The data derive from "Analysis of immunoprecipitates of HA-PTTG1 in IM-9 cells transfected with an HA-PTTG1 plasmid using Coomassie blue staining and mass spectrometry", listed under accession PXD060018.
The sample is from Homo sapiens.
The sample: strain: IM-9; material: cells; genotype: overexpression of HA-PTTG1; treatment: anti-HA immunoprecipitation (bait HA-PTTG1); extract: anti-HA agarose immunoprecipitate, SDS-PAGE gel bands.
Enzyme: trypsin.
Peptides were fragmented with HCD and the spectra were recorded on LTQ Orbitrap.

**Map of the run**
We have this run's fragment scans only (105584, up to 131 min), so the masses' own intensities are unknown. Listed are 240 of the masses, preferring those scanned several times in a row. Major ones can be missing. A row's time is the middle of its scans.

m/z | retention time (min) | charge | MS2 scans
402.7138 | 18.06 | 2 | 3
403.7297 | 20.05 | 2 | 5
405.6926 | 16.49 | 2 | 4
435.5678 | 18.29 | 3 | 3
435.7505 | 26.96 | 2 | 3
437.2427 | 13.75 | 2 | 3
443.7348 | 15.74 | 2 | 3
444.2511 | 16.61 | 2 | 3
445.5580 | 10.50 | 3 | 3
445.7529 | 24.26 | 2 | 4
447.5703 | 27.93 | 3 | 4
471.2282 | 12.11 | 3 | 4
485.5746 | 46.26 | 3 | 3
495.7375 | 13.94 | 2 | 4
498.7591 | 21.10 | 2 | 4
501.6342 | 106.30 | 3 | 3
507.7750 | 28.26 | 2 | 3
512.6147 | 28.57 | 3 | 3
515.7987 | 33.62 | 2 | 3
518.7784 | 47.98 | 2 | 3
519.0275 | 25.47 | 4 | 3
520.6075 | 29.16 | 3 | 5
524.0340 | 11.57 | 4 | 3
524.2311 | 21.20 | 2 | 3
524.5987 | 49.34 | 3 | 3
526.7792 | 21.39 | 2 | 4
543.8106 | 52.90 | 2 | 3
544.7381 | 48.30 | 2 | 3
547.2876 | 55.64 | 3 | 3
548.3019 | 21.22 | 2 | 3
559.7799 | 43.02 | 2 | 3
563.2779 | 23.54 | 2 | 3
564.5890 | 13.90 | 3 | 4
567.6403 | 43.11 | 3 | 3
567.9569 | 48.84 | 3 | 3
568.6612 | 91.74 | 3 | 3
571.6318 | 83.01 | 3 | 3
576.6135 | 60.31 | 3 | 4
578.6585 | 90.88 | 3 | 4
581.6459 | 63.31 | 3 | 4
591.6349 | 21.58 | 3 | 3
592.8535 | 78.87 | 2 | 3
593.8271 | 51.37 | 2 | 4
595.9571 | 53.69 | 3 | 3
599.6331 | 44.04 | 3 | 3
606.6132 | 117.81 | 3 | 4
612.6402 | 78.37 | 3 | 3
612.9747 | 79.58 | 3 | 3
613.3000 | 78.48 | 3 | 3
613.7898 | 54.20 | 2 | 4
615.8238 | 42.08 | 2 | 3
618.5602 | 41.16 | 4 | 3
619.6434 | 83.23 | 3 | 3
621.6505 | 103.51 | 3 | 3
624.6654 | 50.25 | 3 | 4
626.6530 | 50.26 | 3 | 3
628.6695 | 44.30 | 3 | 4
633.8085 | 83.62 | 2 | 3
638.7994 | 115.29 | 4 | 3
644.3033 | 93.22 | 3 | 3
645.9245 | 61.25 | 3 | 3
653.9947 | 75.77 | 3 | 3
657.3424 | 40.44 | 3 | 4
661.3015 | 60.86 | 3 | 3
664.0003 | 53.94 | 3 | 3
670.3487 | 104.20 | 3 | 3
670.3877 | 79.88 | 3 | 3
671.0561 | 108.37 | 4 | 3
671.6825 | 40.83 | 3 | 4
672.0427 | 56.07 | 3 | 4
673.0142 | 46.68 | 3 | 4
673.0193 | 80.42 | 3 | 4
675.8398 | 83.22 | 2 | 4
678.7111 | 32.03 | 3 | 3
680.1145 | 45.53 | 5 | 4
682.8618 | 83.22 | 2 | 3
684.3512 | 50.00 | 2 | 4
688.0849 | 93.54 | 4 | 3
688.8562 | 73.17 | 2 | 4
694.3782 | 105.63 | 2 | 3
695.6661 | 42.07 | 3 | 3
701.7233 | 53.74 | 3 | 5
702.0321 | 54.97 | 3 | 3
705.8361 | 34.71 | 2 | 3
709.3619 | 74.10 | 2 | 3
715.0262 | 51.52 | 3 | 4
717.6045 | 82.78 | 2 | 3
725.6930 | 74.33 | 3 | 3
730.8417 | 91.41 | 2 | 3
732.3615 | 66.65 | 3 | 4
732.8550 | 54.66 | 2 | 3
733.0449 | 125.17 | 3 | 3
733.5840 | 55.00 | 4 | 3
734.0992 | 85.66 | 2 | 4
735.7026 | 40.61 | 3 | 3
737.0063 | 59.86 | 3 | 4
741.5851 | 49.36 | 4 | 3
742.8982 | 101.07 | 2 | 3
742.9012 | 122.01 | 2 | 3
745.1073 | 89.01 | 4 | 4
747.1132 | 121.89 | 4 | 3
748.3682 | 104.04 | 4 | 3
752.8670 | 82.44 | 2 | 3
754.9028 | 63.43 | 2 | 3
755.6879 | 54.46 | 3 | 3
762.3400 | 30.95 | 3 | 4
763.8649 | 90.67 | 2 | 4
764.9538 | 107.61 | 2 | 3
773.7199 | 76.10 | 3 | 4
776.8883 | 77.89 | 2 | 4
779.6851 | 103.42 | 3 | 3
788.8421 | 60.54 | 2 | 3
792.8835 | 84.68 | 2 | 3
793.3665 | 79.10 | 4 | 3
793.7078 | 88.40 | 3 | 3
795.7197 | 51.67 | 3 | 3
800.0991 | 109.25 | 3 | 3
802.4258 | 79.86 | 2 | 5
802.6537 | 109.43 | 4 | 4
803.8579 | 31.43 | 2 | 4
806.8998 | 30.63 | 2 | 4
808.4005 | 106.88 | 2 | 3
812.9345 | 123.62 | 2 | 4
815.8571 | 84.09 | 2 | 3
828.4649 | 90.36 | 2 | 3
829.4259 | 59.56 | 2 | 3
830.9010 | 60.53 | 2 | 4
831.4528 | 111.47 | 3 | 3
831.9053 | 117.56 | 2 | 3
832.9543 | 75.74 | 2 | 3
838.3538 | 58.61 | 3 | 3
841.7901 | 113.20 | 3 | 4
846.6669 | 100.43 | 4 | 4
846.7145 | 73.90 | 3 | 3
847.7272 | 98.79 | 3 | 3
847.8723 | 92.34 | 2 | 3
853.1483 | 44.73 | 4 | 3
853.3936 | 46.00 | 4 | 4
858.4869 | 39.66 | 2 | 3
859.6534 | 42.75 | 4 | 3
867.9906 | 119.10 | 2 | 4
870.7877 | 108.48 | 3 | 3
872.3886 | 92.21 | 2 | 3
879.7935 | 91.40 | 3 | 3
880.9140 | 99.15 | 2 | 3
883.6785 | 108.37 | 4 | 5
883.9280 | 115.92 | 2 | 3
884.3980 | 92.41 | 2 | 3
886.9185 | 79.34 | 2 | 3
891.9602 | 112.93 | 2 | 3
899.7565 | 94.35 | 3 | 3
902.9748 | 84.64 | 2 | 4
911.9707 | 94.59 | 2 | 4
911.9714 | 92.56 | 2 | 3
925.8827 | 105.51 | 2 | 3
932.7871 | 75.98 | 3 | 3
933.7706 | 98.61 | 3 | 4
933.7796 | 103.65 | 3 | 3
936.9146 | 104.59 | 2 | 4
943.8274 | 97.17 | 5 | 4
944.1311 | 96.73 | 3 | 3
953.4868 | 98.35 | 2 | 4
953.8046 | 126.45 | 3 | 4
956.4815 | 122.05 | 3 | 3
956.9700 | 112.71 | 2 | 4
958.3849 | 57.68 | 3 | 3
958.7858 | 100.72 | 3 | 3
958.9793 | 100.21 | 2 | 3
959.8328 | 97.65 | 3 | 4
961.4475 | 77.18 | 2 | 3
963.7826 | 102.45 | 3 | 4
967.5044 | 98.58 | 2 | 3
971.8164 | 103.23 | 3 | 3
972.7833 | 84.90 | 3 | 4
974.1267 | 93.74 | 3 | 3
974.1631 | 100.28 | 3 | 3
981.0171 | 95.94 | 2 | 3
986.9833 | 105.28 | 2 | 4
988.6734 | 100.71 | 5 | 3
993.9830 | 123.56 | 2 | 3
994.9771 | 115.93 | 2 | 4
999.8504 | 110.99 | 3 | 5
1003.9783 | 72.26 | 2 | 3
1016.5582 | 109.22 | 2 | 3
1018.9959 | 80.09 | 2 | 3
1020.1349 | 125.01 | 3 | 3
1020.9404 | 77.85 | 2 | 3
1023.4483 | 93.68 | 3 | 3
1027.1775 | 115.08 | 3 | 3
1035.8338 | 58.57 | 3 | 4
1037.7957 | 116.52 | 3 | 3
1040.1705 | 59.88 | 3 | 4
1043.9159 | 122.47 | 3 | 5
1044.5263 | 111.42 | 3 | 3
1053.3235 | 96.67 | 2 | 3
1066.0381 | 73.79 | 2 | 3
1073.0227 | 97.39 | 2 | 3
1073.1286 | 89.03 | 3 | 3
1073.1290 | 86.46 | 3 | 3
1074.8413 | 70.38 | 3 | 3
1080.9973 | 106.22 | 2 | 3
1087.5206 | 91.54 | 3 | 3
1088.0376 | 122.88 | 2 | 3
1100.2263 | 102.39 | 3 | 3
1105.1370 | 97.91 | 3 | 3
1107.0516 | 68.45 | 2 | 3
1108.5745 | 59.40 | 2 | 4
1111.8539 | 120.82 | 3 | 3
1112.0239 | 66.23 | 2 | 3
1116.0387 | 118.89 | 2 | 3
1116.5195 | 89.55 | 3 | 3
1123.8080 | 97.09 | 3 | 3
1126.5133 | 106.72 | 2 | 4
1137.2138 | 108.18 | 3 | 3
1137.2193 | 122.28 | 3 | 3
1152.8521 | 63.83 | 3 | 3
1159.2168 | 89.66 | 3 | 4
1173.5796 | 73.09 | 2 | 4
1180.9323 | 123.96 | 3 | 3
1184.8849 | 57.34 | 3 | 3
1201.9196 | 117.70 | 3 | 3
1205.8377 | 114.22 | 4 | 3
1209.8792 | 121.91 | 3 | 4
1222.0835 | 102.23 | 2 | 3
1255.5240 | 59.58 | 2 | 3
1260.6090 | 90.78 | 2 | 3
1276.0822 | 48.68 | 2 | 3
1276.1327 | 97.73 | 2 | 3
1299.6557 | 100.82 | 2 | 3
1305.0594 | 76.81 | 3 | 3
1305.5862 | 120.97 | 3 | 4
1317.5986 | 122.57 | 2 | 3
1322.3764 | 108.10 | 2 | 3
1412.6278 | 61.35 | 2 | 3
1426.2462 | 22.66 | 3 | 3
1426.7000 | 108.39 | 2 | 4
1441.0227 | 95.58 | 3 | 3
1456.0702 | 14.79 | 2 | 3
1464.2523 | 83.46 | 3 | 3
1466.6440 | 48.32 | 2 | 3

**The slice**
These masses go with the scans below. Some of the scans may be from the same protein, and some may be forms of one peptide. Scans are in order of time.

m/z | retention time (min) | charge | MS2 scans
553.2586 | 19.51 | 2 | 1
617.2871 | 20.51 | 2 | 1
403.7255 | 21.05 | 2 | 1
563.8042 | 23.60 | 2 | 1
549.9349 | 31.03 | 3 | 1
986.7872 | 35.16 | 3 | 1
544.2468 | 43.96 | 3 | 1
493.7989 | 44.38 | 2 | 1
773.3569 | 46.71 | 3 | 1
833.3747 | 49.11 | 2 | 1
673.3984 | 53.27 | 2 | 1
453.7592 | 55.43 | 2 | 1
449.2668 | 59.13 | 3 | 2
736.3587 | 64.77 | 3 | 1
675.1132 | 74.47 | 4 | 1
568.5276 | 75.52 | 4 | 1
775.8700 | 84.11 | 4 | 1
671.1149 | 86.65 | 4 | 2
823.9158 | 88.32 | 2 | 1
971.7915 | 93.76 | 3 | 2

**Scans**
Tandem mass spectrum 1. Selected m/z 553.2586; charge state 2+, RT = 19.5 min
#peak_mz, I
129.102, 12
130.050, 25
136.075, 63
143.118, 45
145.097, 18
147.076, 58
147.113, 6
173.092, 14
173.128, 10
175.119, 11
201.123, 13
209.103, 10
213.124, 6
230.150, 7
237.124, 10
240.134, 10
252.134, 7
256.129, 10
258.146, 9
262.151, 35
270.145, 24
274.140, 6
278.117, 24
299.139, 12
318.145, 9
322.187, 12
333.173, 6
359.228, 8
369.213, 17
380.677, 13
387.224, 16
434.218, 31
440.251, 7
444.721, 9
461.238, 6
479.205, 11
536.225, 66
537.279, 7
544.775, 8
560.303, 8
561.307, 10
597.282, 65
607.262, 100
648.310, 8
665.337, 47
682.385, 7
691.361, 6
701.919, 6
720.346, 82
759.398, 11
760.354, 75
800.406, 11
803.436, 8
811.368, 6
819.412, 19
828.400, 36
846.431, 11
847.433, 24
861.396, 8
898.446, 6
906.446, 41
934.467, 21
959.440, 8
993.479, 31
Proposed peptide: AHLTNQYMQ
Certainty: 99%
Peak assignments: 136.075 [imm Y], 147.076 [y1], 665.337 [b6], 828.400 [b7], 130.050 [y1-NH3], 278.117 [y2], 322.187 [b3], 800.406 [a7], 209.103 [b2], 959.440 [b8], 648.310 [b6-NH3], 537.279 [b5], 811.368 [b7-NH3], 333.173 [b6++]

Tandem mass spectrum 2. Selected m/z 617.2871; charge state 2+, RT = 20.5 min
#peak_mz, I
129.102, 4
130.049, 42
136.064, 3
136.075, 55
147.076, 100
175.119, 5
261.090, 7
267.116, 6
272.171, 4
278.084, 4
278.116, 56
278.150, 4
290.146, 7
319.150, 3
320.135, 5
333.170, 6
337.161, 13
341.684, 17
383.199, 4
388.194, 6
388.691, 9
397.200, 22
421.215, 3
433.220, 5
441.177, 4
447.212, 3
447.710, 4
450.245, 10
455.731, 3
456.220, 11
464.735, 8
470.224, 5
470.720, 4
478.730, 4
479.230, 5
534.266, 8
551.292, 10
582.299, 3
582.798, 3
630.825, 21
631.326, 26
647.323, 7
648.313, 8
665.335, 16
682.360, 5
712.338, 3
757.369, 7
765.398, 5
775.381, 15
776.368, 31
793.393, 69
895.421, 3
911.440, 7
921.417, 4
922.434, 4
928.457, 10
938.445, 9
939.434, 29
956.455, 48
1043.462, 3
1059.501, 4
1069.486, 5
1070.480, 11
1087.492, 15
Compared with scan 1, the neutral mass is about 128.06 Da heavier. Recurring here: scan 1's y1 and y2. Moved by the same mass, divided by the ion's charge: that scan's b2 to 337.161 (b3 here), b3 to 450.245 (b4 here), b5 to 665.335 (b6 here), b6 to 793.393 (b7 here), b6++ to 397.200 (b7++ here).
Proposed peptide: QAHLTNQYMQ
Certainty: 99%
Peak assignments: 147.076 [y1], 793.393 [b7], 278.116 [y2], 136.075 [imm Y], 956.455 [b8], 130.049 [y1-NH3], 776.368 [b7-NH3], 939.434 [b8-NH3], 397.200 [b7++], 665.335 [b6], 775.381 [b7-H2O], 1087.492 [b9], 337.161 [b3], 551.292 [b5], 928.457 [a8], 450.245 [b4], 938.445 [b8-H2O], 388.691 [b7-NH3++], 648.313 [b6-NH3], 534.266 [b5-NH3], 647.323 [b6-H2O], 261.090 [y2-NH3], 388.194 [b7-H2O++], 333.170 [b6++], 433.220 [b4-NH3], 1069.486 [b9-H2O], 320.135 [b3-NH3], 765.398 [a7], 1059.501 [a9], 441.177 [y3], 478.730 [b8++], 319.150 [b3-H2O]

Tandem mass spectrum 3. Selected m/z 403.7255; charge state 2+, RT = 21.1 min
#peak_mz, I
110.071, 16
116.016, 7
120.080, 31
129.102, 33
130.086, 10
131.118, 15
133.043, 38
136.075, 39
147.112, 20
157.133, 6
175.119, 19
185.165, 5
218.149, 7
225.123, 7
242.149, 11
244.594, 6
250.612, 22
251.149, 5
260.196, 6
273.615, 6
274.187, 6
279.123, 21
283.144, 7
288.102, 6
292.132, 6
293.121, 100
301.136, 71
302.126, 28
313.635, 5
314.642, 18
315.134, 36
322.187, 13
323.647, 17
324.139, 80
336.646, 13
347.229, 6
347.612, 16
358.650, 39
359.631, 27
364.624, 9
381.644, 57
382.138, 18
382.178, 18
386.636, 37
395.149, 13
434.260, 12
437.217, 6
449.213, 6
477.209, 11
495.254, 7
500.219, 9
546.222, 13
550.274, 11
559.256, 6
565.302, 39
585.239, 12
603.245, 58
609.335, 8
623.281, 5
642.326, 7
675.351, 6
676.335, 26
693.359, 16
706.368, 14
Proposed peptide: LQMSSLK
Certainty: 90%
Peak assignments: 565.302 [y5], 129.102 [y1-H2O], 676.335 [y6-NH3], 147.112 [y1], 693.359 [y6], 434.260 [y4], 242.149 [b2], 130.086 [y1-NH3], 225.123 [b2-NH3], 642.326 [b6-H2O], 260.196 [y2], 675.351 [y6-H2O], 347.229 [y3]

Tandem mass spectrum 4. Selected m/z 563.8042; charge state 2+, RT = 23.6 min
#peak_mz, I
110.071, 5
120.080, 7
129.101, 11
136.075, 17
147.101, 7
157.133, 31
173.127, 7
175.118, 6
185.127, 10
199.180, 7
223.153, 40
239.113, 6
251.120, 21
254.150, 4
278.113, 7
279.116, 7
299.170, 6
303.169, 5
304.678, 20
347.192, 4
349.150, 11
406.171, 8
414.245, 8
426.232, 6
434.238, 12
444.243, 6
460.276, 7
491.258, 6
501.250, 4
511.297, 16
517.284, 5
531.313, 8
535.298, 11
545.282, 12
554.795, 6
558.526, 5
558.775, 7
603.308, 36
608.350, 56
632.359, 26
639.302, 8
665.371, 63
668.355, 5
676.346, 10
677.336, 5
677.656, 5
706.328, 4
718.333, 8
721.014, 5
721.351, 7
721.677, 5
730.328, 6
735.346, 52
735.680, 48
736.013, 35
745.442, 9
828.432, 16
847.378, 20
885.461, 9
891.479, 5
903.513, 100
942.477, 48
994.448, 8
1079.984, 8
Proposed peptide: LANYAKYQR
Certainty: 90%
Peak assignments: 665.371 [y5], 942.477 [y7], 157.133 [a2], 136.075 [imm Y], 828.432 [y6], 349.150 [int(ANY)], 185.127 [b2], 491.258 [int(AKYQ)], 175.118 [y1], 554.795 [precursor-H2O++], 299.170 [b3]

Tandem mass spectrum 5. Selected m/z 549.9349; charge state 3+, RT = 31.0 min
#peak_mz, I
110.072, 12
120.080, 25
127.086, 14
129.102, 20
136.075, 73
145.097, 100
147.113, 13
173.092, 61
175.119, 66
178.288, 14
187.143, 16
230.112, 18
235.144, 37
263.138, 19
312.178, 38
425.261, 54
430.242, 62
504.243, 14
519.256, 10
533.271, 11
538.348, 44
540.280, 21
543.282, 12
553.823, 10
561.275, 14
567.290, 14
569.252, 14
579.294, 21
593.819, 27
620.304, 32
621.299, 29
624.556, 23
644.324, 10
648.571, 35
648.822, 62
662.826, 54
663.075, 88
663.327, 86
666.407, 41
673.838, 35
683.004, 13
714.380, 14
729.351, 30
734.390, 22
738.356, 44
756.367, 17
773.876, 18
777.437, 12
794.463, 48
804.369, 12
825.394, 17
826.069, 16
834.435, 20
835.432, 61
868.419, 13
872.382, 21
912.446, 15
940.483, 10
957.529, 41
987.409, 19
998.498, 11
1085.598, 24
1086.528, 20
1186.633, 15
Proposed peptide: TAEC[Carbamidomethyl]TQYQQILHR
Certainty: 99%
Peak assignments: 145.097 [a2], 136.075 [imm Y], 175.119 [y1], 173.092 [b2], 425.261 [y3], 794.463 [y6], 738.356 [y11++], 538.348 [y4], 957.529 [y7], 666.407 [y5], 312.178 [y2], 673.838 [y10++], 729.351 [y11-H2O++], 593.819 [y9++], 1085.598 [y8], 230.112 [int(TQ)], 773.876 [y12++], 1186.633 [y9], 110.072 [imm H], 777.437 [y6-NH3], 533.271 [int(YQQI)]

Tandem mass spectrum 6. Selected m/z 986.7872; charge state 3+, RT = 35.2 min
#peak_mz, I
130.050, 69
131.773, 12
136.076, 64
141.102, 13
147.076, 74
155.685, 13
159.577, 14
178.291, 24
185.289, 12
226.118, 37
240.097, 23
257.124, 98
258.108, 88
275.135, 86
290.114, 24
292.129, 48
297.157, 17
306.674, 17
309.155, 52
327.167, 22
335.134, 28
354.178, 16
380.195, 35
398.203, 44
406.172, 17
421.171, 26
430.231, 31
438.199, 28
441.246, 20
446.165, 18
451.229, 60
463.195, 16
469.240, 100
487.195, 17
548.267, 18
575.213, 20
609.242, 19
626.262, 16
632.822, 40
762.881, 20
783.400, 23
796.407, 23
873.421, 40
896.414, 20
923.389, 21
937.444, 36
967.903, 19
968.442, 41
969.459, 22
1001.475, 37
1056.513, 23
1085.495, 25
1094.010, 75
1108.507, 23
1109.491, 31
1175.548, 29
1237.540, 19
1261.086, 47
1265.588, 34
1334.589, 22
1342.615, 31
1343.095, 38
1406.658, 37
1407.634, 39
Proposed peptide: APQTAPSAQQQRPYGYEQGQYGNYQQ
Certainty: 90%
Peak assignments: 469.240 [b5], 257.124 [y2-H2O], 258.108 [y2-NH3], 275.135 [y2], 1094.010 [b20++], 147.076 [y1], 130.050 [y1-NH3], 136.076 [imm Y], 451.229 [b5-H2O], 309.155 [int(PQT-H2O)], 292.129 [int(QY)], 1261.086 [b23++], 398.203 [b4], 632.822 [b12++], 226.118 [int(PQ)], 1001.475 [b18++], 937.444 [b17++], 380.195 [b4-H2O], 1342.615 [b24++], 1109.491 [y18-NH3++], 1175.548 [b21++], 438.199 [y3], 335.134 [int(YGN)], 421.171 [y3-NH3], 1085.495 [b20-NH3++], 327.167 [int(PQT)], 441.246 [a5], 762.881 [b14++], 297.157 [b3], 406.172 [int(NYQ)], 463.195 [int(QYGN)], 141.102 [a2]

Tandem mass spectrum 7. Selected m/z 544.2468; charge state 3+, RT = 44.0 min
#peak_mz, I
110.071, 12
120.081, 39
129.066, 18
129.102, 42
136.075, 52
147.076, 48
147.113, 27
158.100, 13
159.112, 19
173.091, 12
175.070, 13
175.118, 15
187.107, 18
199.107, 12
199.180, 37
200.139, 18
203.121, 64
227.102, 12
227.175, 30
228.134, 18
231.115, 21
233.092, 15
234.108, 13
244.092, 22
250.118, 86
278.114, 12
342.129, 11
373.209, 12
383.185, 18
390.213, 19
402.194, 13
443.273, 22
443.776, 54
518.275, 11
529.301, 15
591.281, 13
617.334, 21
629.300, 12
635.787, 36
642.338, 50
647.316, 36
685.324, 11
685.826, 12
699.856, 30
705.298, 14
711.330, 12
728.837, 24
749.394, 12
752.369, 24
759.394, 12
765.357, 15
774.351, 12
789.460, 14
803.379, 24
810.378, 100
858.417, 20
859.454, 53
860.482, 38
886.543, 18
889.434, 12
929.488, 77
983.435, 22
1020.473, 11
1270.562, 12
Proposed peptide: SSSVSYMHWYQQK
Certainty: 99%
Peak assignments: 136.075 [imm Y], 147.076 [a2], 129.102 [y1-H2O], 635.787 [y9++], 147.113 [y1], 752.369 [y5], 728.837 [y11++], 244.092 [b3-H2O], 175.070 [b2], 234.108 [a3], 110.071 [imm H], 889.434 [y6], 685.826 [y10++ isotope], 1270.562 [y9], 685.324 [y10++], 1020.473 [y7]

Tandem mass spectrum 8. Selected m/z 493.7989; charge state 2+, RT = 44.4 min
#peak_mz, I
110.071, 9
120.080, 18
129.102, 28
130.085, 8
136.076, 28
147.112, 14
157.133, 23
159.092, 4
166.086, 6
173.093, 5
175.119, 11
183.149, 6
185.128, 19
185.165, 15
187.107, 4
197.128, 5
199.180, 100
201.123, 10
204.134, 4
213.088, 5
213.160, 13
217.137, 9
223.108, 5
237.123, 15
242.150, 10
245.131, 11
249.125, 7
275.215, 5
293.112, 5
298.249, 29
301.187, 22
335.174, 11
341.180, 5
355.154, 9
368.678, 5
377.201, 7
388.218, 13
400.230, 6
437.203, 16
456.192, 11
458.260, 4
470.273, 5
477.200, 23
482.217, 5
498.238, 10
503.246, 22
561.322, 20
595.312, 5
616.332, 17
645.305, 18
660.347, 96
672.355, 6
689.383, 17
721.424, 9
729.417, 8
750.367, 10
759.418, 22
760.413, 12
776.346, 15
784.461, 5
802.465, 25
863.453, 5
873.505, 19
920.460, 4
Proposed peptide: LALQALTEK
Certainty: 95%
Peak assignments: 129.102 [y1-H2O], 802.465 [y7], 157.133 [a2], 561.322 [y5], 185.128 [b2], 873.505 [y8], 689.383 [y6], 147.112 [y1], 130.085 [y1-NH3], 377.201 [y3], 672.355 [y6-NH3], 784.461 [y7-H2O]
Probably mixed in: TKEVYELLDSPGK, charge 3, m/z 493.60; its peaks: 204.134 [y2], 301.187 [y3], 388.218 [y4], 458.260 [b4], 503.246 [y5], 616.332 [y6], 729.417 [y7], 750.367 [b6], 863.453 [b7]

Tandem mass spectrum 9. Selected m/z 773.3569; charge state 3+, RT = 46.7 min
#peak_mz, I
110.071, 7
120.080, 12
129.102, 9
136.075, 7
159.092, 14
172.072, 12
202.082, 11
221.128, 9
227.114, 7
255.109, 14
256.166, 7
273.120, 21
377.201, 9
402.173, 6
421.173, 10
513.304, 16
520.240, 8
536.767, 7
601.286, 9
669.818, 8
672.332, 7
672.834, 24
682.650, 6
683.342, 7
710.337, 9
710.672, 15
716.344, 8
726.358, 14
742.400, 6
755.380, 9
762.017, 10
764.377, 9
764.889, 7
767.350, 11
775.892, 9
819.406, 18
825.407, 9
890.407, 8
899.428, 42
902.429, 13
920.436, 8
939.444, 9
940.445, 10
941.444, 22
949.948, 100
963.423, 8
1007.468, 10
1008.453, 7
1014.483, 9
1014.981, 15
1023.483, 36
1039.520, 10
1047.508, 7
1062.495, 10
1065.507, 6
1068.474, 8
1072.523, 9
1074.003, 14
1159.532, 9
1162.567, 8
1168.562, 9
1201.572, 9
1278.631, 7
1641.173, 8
Proposed peptide: GNTFTC[Carbamidomethyl]SVLHEGLHNHHTEK
Certainty: 90%
Peak assignments: 949.948 [y16++], 899.428 [y15++], 1023.483 [y17++], 941.444 [y16-NH3++], 273.120 [b3], 819.406 [y14++], 1014.981 [y17-NH3++], 726.358 [y12++], 1074.003 [y18++], 255.109 [b3-H2O], 902.429 [y7], 120.080 [imm F], 172.072 [b2], 767.350 [precursor-H2O+++], 601.286 [y10++], 377.201 [y3], 129.102 [y1-H2O], 1201.572 [y10], 1014.483 [y17-H2O++], 1072.523 [y9], 775.892 [y13++], 1159.532 [precursor++], 716.344 [y18+++], 890.407 [y15-H2O++], 963.423 [b9-NH3], 669.818 [y11++], 110.071 [imm H], 536.767 [y9++], 1065.507 [y18-NH3++], 402.173 [b4-H2O]

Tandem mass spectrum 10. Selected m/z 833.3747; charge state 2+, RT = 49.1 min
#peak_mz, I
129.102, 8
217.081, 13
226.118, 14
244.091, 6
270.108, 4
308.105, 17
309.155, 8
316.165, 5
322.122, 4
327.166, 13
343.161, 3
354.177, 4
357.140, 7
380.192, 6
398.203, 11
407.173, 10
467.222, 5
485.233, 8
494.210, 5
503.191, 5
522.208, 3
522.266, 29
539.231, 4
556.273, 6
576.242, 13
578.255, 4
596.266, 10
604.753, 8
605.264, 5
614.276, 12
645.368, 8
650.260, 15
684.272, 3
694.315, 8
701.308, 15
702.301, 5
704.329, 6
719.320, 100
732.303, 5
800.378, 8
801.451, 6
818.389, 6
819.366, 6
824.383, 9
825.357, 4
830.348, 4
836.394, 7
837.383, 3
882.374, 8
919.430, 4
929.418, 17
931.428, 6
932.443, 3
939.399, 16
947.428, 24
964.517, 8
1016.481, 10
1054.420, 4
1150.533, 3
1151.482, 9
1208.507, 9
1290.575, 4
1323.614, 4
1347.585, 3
Proposed peptide: FC[Carbamidomethyl]VDQPTVPQTASES
Certainty: 99%
Peak assignments: 719.320 [y7], 947.428 [b8], 308.105 [b2], 929.418 [b8-H2O], 701.308 [y7-H2O], 650.260 [b5], 226.118 [int(QP)], 217.081 [y2-H2O], 327.166 [int(QPT)], 614.276 [int(PQTASE)], 398.203 [int(PQTA)], 1016.481 [y10], 407.173 [b3], 800.378 [y8-H2O], 309.155 [int(QPT-H2O)], 485.233 [int(PQTAS)], 818.389 [y8], 494.210 [y5], 503.191 [int(C[Carbamidomethyl]VDQ)], 702.301 [y7-NH3], 322.122 [y3], 919.430 [y9], 830.348 [b7-H2O], 522.208 [b4]
Probably mixed in: QDVDDEYGVSQALAR, charge 2, m/z 833.39; its peaks: 244.091 [b2], 343.161 [b3], 645.368 [y6], 964.517 [y9], 1323.614 [y12]

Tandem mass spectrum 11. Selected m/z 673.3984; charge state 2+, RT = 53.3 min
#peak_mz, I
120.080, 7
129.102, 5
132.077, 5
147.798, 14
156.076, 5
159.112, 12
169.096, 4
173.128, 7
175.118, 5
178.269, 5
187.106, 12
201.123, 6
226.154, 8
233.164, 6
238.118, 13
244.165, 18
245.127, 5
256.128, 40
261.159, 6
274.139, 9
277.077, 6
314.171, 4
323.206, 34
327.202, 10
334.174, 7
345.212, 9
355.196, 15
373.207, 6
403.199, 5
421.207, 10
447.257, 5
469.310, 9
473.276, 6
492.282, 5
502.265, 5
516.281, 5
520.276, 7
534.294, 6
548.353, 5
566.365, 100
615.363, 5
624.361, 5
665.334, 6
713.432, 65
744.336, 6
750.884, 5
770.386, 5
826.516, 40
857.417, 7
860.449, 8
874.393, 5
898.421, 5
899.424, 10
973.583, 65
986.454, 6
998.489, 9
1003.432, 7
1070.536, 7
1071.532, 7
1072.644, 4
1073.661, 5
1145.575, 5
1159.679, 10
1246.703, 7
Proposed peptide: VSSVFIFPPKPK
Certainty: 99%
Peak assignments: 566.365 [y5], 713.432 [y6], 973.583 [y8], 256.128 [b3-H2O], 826.516 [y7], 323.206 [int(PPK)], 244.165 [y2], 355.196 [b4-H2O], 159.112 [a2], 187.106 [b2], 421.207 [int(SSVF)], 1159.679 [y10], 345.212 [a4], 274.139 [b3], 469.310 [y4], 226.154 [y2-H2O], 520.276 [b5], 1246.703 [y11], 120.080 [imm F], 334.174 [int(SVF)], 233.164 [int(FI-CO)], 261.159 [int(FI)], 373.207 [b4], 502.265 [b5-H2O], 129.102 [y1-H2O], 447.257 [int(SVFI)], 492.282 [a5], 245.127 [int(FP)], 169.096 [b2-H2O], 1072.644 [y9]

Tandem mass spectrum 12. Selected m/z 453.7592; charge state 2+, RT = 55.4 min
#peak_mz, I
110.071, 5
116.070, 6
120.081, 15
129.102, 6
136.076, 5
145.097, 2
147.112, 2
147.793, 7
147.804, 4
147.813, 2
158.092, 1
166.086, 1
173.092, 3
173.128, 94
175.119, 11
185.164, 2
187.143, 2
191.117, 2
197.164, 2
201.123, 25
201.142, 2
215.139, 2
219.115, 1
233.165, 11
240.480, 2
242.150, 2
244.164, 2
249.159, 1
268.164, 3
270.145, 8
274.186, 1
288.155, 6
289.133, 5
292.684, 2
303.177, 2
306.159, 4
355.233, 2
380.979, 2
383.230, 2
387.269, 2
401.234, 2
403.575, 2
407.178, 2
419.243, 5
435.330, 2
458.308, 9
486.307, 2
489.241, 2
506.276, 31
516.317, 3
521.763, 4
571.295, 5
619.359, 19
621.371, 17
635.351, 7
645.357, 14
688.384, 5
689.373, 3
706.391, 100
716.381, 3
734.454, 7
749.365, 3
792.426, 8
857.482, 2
Proposed peptide: SLSLSIMR
Certainty: 98%
Peak assignments: 706.391 [y6], 173.128 [a2], 506.276 [y4], 201.123 [b2], 619.359 [y5], 175.119 [y1], 270.145 [b3-H2O], 288.155 [b3], 419.243 [y3], 688.384 [y6-H2O], 289.133 [y2-NH3], 306.159 [y2], 383.230 [b4-H2O], 401.234 [y3-H2O], 158.092 [y1-NH3]

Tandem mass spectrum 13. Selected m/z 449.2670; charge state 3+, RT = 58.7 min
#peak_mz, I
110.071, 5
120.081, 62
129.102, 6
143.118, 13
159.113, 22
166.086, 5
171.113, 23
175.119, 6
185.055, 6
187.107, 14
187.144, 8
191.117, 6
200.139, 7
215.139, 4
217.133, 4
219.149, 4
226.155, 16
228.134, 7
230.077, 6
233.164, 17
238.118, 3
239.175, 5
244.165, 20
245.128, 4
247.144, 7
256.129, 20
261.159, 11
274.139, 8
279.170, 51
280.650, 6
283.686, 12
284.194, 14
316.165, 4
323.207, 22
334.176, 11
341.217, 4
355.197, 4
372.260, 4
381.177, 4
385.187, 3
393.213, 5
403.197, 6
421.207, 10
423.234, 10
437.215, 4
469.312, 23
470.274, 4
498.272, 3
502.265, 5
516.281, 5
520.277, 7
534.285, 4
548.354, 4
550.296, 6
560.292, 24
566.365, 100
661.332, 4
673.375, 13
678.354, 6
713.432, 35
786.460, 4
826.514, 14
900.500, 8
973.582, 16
The same neutral mass as scan 11, at another charge, but 5 min later. Shared peaks include scan 11's b3, b5, y2, y4, y5, y6, y7 and y8.
Proposed peptide: VSSVFIFPPKPK
Certainty: 99%
Peak assignments: 566.365 [y5], 120.081 [imm F], 713.432 [y6], 469.312 [y4], 159.113 [a2], 323.207 [int(PPK)], 256.129 [b3-H2O], 244.165 [y2], 233.164 [int(FI-CO)], 973.582 [y8], 226.155 [y2-H2O], 187.107 [b2], 826.514 [y7], 283.686 [y5++], 334.176 [int(SVF)], 261.159 [int(FI)], 421.207 [int(SSVF)], 274.139 [b3], 520.277 [b5], 247.144 [int(VF)], 129.102 [y1-H2O], 502.265 [b5-H2O], 245.128 [int(FP)], 355.197 [b4-H2O], 372.260 [y3], 470.274 [int(FPPK)], 219.149 [int(VF-CO)], 217.133 [int(FP-CO)], 316.165 [int(SVF-H2O)]

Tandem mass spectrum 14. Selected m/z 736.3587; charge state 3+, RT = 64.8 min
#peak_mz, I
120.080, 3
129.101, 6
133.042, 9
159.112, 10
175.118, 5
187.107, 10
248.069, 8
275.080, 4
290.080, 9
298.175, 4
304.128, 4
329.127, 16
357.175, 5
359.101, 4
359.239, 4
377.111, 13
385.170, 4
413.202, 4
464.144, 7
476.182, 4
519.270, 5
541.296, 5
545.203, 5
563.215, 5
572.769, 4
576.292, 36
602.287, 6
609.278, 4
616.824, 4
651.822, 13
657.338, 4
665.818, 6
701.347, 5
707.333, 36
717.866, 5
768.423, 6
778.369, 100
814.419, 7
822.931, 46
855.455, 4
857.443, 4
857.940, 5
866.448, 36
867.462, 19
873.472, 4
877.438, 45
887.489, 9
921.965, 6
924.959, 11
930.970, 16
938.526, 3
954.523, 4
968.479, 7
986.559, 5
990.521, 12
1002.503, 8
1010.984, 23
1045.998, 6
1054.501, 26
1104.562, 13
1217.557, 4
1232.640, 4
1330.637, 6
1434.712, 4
Proposed peptide: VSC[Carbamidomethyl]ESPLSDKNLVAMGC[Carbamidomethyl]LAR
Certainty: 99%
Peak assignments: 778.369 [y7], 822.931 [y15++], 877.438 [y8], 576.292 [y5], 866.448 [y16++], 707.333 [y6], 1054.501 [y19++], 1010.984 [y18++], 930.970 [y17++], 329.127 [b3-H2O], 377.111 [int(SC[Carbamidomethyl]E)], 1104.562 [y10], 990.521 [y9], 159.112 [a2], 187.107 [b2], 290.080 [int(C[Carbamidomethyl]E)], 133.042 [imm C(cam)], 248.069 [int(SC[Carbamidomethyl])], 464.144 [int(SC[Carbamidomethyl]ES)], 814.419 [y15-NH3++], 665.818 [b12++], 1045.998 [y19-NH3++], 921.965 [y17-H2O++], 1330.637 [b12], 545.203 [b5-H2O], 541.296 [int(PLSDK)], 717.866 [y13++], 175.118 [y1], 563.215 [b5], 857.940 [y16-NH3++], 519.270 [y4], 1434.712 [y13], 609.278 [b11++], 413.202 [int(PLSD)], 359.101 [int(SC[Carbamidomethyl]E-H2O)], 476.182 [b4], 1217.557 [b11], 857.443 [y16-H2O++], 298.175 [int(SPL)], 359.239 [y3]

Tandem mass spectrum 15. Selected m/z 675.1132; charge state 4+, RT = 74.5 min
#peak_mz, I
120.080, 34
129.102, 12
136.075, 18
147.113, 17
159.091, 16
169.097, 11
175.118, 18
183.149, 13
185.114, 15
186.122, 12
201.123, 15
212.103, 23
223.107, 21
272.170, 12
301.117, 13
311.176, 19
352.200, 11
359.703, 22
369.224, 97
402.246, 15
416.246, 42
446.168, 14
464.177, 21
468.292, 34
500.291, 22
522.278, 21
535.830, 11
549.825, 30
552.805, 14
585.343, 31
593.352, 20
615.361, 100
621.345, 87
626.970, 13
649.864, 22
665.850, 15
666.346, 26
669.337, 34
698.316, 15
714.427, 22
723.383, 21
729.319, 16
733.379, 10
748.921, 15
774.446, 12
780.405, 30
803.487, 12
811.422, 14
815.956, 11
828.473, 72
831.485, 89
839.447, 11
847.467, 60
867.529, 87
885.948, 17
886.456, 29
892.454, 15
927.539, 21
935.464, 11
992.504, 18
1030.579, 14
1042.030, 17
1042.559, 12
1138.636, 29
Proposed peptide: RDLHVPIPAVAEM[Oxidation]NPNVNVFVPPR
Certainty: 99%
Peak assignments: 615.361 [y5], 369.224 [y3], 831.485 [b7], 621.345 [b5], 828.473 [y7], 416.246 [b7++], 468.292 [y4], 120.080 [imm F], 585.343 [b11++], 780.405 [b14++], 549.825 [b10++], 1138.636 [y10], 886.456 [b16++ isotope], 212.103 [int(NP)], 500.291 [b9++], 359.703 [b6++], 649.864 [b12++], 714.427 [y6], 723.383 [b13++], 927.539 [y8], 522.278 [b4], 593.352 [a5], 311.176 [b5++], 175.118 [y1], 992.504 [b18++], 885.948 [b16++], 1042.030 [b19++], 185.114 [y3++], 803.487 [a7], 272.170 [y2], 169.097 [int(PA)], 352.200 [y3-NH3]

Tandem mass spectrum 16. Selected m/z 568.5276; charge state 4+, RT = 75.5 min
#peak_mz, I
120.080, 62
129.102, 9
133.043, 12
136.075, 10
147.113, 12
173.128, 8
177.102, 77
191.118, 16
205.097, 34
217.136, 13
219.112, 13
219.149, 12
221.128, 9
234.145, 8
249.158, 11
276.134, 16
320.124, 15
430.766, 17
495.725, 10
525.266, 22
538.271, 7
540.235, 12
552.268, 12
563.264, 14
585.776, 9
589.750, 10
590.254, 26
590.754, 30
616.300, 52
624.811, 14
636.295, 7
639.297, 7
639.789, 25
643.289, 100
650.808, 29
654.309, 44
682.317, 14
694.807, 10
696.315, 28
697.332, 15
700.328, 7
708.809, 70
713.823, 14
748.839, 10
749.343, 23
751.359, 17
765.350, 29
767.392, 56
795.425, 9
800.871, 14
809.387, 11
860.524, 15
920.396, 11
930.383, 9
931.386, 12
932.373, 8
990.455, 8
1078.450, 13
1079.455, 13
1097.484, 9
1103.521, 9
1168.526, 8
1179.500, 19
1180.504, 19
Proposed peptide: MLDENHHLIQC[Carbamidomethyl]ILEYQSK
Certainty: 99%
Peak assignments: 767.392 [y6], 616.300 [b10++], 654.309 [y5], 696.315 [b11++], 525.266 [y4], 217.136 [a2], 552.268 [b9++], 133.043 [imm C(cam)], 147.113 [y1], 136.075 [imm Y], 495.725 [b8++], 1103.521 [b9], 129.102 [y1-H2O], 990.455 [b8], 234.145 [y2], 636.295 [y5-H2O]
Probably mixed in: GFAFVTFDDHDSVDK, charge 3, m/z 567.26; its peaks: 205.097 [b2], 276.134 [b3], 563.264 [y5], 700.328 [y6], 930.383 [y8]

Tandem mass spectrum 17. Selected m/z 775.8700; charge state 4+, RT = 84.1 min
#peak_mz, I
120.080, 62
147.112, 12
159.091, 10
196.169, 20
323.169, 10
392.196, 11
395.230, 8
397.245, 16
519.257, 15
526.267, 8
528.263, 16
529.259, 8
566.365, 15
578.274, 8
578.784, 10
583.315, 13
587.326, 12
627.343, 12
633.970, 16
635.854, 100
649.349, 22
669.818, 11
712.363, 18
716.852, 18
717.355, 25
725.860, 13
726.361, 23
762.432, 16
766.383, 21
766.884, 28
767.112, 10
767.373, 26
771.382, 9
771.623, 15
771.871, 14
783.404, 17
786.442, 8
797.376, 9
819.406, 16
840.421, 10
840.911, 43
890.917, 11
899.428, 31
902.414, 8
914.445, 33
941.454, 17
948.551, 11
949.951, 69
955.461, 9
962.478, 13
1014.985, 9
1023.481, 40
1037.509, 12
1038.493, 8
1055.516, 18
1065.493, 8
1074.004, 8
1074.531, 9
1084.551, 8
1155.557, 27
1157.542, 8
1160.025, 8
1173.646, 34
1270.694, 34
Proposed peptide: KET[Dehydrated]WQQGNTFTC[Carbamidomethyl]SVLHEGLHNHHTEK
Certainty: 20%
Other contenders: KE[Dehydrated]TWQQGNTFTC[Carbamidomethyl]SVLHEGLHNHHTEK - 15%; other - 65%
Positional isomers that this scan does not fully resolve.
Peak assignments, taking the likeliest candidate: 949.951 [y16++], 120.080 [imm F], 1023.481 [y17++], 899.428 [y15++], 766.884 [y13-H2O++], 767.373 [y13-NH3++], 717.355 [y12-H2O++], 726.361 [y12++], 1055.516 [y9-NH3], 941.454 [b16-H2O++], 528.263 [y9-NH3++], 633.970 [b16+++], 819.406 [y14++], 771.623 [precursor-NH3++++], 771.871 [precursor-NH3++++ isotope], 147.112 [y1], 669.818 [y11++], 890.917 [y15-NH3++], 392.196 [b6++], 323.169 [b3-H2O], 159.091 [imm W], 1014.985 [b17++], 1160.025 [b20-NH3++], 902.414 [y7], 1074.004 [y18++], 1065.493 [y18-NH3++]

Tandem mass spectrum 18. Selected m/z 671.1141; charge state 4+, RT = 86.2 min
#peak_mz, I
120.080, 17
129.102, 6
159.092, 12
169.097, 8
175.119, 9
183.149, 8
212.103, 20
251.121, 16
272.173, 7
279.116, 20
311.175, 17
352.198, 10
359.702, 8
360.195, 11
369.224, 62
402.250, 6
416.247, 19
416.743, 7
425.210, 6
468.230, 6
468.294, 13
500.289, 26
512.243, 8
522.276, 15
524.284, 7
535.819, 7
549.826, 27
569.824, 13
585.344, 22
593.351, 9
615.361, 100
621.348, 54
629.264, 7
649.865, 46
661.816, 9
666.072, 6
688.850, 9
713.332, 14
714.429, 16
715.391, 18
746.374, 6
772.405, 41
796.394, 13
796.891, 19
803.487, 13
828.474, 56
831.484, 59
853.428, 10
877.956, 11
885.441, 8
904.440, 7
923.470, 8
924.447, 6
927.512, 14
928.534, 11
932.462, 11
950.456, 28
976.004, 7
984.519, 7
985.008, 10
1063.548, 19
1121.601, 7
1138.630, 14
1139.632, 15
Against scan 15, the neutral mass is about 16.00 Da lighter. The peaks in common include that scan's y1, y2, y3, y4, y5, y6, y7 and y10. Moved by the same mass, divided by the ion's charge: scan 15's b13++ to 715.391, b14++ to 772.405, b16++ to 877.956, b18++ to 984.519.
Proposed peptide: RDLHVPIPAVAEMNPNVNVFVPPR
Certainty: 99%
Peak assignments: 615.361 [y5], 369.224 [y3], 831.484 [b7], 828.474 [y7], 621.348 [b5], 649.865 [b12++], 772.405 [b14++], 549.826 [b10++], 500.289 [b9++], 585.344 [b11++], 212.103 [int(NP)], 416.247 [b7++], 715.391 [b13++], 311.175 [b5++], 120.080 [imm F], 714.429 [y6], 1139.632 [y10 isotope], 522.276 [b4], 1138.630 [y10], 569.824 [y10++], 468.294 [y4], 803.487 [a7], 877.956 [b16++], 928.534 [b8], 352.198 [y3-NH3], 175.119 [y1], 593.351 [a5], 169.097 [int(PA)], 359.702 [b6++], 984.519 [b18++], 272.173 [y2], 1121.601 [y10-NH3], 976.004 [b18-NH3++], 524.284 [int(PNVNV)]

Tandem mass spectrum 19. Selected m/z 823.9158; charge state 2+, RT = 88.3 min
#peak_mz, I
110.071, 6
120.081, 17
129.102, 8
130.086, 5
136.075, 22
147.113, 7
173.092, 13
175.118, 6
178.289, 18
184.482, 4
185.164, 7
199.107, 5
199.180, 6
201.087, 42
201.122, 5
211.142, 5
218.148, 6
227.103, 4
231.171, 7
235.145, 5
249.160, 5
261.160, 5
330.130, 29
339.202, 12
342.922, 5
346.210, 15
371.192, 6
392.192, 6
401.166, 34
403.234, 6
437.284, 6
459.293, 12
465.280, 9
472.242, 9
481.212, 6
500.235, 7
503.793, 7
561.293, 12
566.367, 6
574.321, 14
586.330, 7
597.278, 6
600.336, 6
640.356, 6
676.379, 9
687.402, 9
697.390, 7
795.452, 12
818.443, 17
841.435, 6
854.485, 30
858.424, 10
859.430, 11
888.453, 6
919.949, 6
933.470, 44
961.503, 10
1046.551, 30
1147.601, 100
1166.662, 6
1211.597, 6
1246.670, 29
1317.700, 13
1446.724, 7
Proposed peptide: AEEAVTLDMLDLGAAK
Certainty: 99%
Peak assignments: 1147.601 [y11], 933.470 [y9], 201.087 [b2], 401.166 [b4], 1046.551 [y10], 1246.670 [y12], 330.130 [b3], 818.443 [y8], 346.210 [y4], 574.321 [y6], 1317.700 [y13], 173.092 [a2], 459.293 [y5], 687.402 [y7], 472.242 [a5], 129.102 [y1-H2O], 147.113 [y1], 500.235 [b5], 218.148 [y2], 130.086 [y1-NH3], 201.122 [y2-NH3]

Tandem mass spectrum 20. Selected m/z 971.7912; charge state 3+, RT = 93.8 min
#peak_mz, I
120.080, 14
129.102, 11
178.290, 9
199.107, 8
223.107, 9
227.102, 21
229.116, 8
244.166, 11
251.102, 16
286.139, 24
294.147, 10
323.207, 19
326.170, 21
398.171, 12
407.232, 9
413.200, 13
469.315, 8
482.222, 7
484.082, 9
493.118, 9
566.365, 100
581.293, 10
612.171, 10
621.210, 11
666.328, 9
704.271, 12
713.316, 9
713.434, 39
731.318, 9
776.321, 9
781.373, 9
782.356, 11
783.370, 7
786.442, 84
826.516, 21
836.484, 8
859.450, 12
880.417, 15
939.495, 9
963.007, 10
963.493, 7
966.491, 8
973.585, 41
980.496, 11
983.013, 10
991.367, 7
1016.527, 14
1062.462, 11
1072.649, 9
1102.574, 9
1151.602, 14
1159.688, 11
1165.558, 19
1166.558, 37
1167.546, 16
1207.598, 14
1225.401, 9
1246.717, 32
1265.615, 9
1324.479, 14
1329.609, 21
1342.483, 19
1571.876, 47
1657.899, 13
Compared with scan 11, the neutral mass is about 1567.57 Da heavier. The peaks in common include that scan's y4, y5, y6, y7, y8, y9, y10 and y11.
Proposed peptide: DC[Trioxidation]GC[Carbamidomethyl]KPC[Carbamidomethyl]IC[Carbamidomethyl]TVPEVSSVFIFPPKPK
Certainty: 85%
Other contenders: other - 15%
Peak assignments: 566.365 [y5], 786.442 [y14++], 1571.876 [y14], 973.585 [y8], 713.434 [y6], 1246.717 [y11], 227.102 [int(PE)], 826.516 [y7], 326.170 [int(VPE)], 323.207 [int(PPK)], 1342.483 [b11], 120.080 [imm F], 1324.479 [b11-H2O], 1151.602 [y20++], 413.200 [int(PEVS)], 129.102 [y1-H2O], 244.166 [y2], 1159.688 [y10], 612.171 [b5], 731.318 [int(PC[Carbamidomethyl]IC[Carbamidomethyl]TV)], 1225.401 [b10-H2O], 484.082 [b4], 1072.649 [y9], 229.116 [int(EV)], 469.315 [y4], 199.107 [int(PE-CO)]

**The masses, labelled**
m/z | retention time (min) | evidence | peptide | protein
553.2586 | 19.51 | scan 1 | AHLTNQYMQ | PABPC1 (or a close relative)
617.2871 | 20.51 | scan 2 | QAHLTNQYMQ | PABPC1
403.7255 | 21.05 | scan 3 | LQMSSLK | -
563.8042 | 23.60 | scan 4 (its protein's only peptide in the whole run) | LANYAKYQR | CERS5 (rests on one peptide)
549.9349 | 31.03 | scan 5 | TAEC[Carbamidomethyl]TQYQQILHR | SS18L1
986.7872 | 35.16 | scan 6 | APQTAPSAQQQRPYGYEQGQYGNYQQ | SS18L1
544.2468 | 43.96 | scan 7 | SSSVSYMHWYQQK | -
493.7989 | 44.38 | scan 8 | LALQALTEK | CKAP4
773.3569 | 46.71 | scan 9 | GNTFTC[Carbamidomethyl]SVLHEGLHNHHTEK | -
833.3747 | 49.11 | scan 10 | FC[Carbamidomethyl]VDQPTVPQTASES | BCL7B
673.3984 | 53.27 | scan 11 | VSSVFIFPPKPK | -
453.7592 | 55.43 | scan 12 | SLSLSIMR | -
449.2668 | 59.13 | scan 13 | VSSVFIFPPKPK | -
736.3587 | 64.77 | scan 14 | VSC[Carbamidomethyl]ESPLSDKNLVAMGC[Carbamidomethyl]LAR | -
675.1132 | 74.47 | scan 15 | RDLHVPIPAVAEM[Oxidation]NPNVNVFVPPR | -
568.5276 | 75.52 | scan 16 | MLDENHHLIQC[Carbamidomethyl]ILEYQSK | SS18L1
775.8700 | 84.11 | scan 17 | KET[Dehydrated]WQQGNTFTC[Carbamidomethyl]SVLHEGLHNHHTEK (only a guess) | -
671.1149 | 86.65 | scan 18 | RDLHVPIPAVAEMNPNVNVFVPPR | -
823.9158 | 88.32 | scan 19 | AEEAVTLDMLDLGAAK | ATP5F1D
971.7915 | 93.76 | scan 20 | DC[Trioxidation]GC[Carbamidomethyl]KPC[Carbamidomethyl]IC[Carbamidomethyl]TVPEVSSVFIFPPKPK | -

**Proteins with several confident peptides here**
- Scans 1 and 2: 2 peptides of Polyadenylate-binding protein 1 (PABPC1, P11940). These scans cover residues 375-384 of its 636 residues. 1 of the peptides could also come from a close relative.
- Scans 5, 6 and 16: 3 peptides of Calcium-responsive transactivator (SS18L1, O75177). These scans cover residues 24-41, 44-56 and 371-396 of its 396 residues.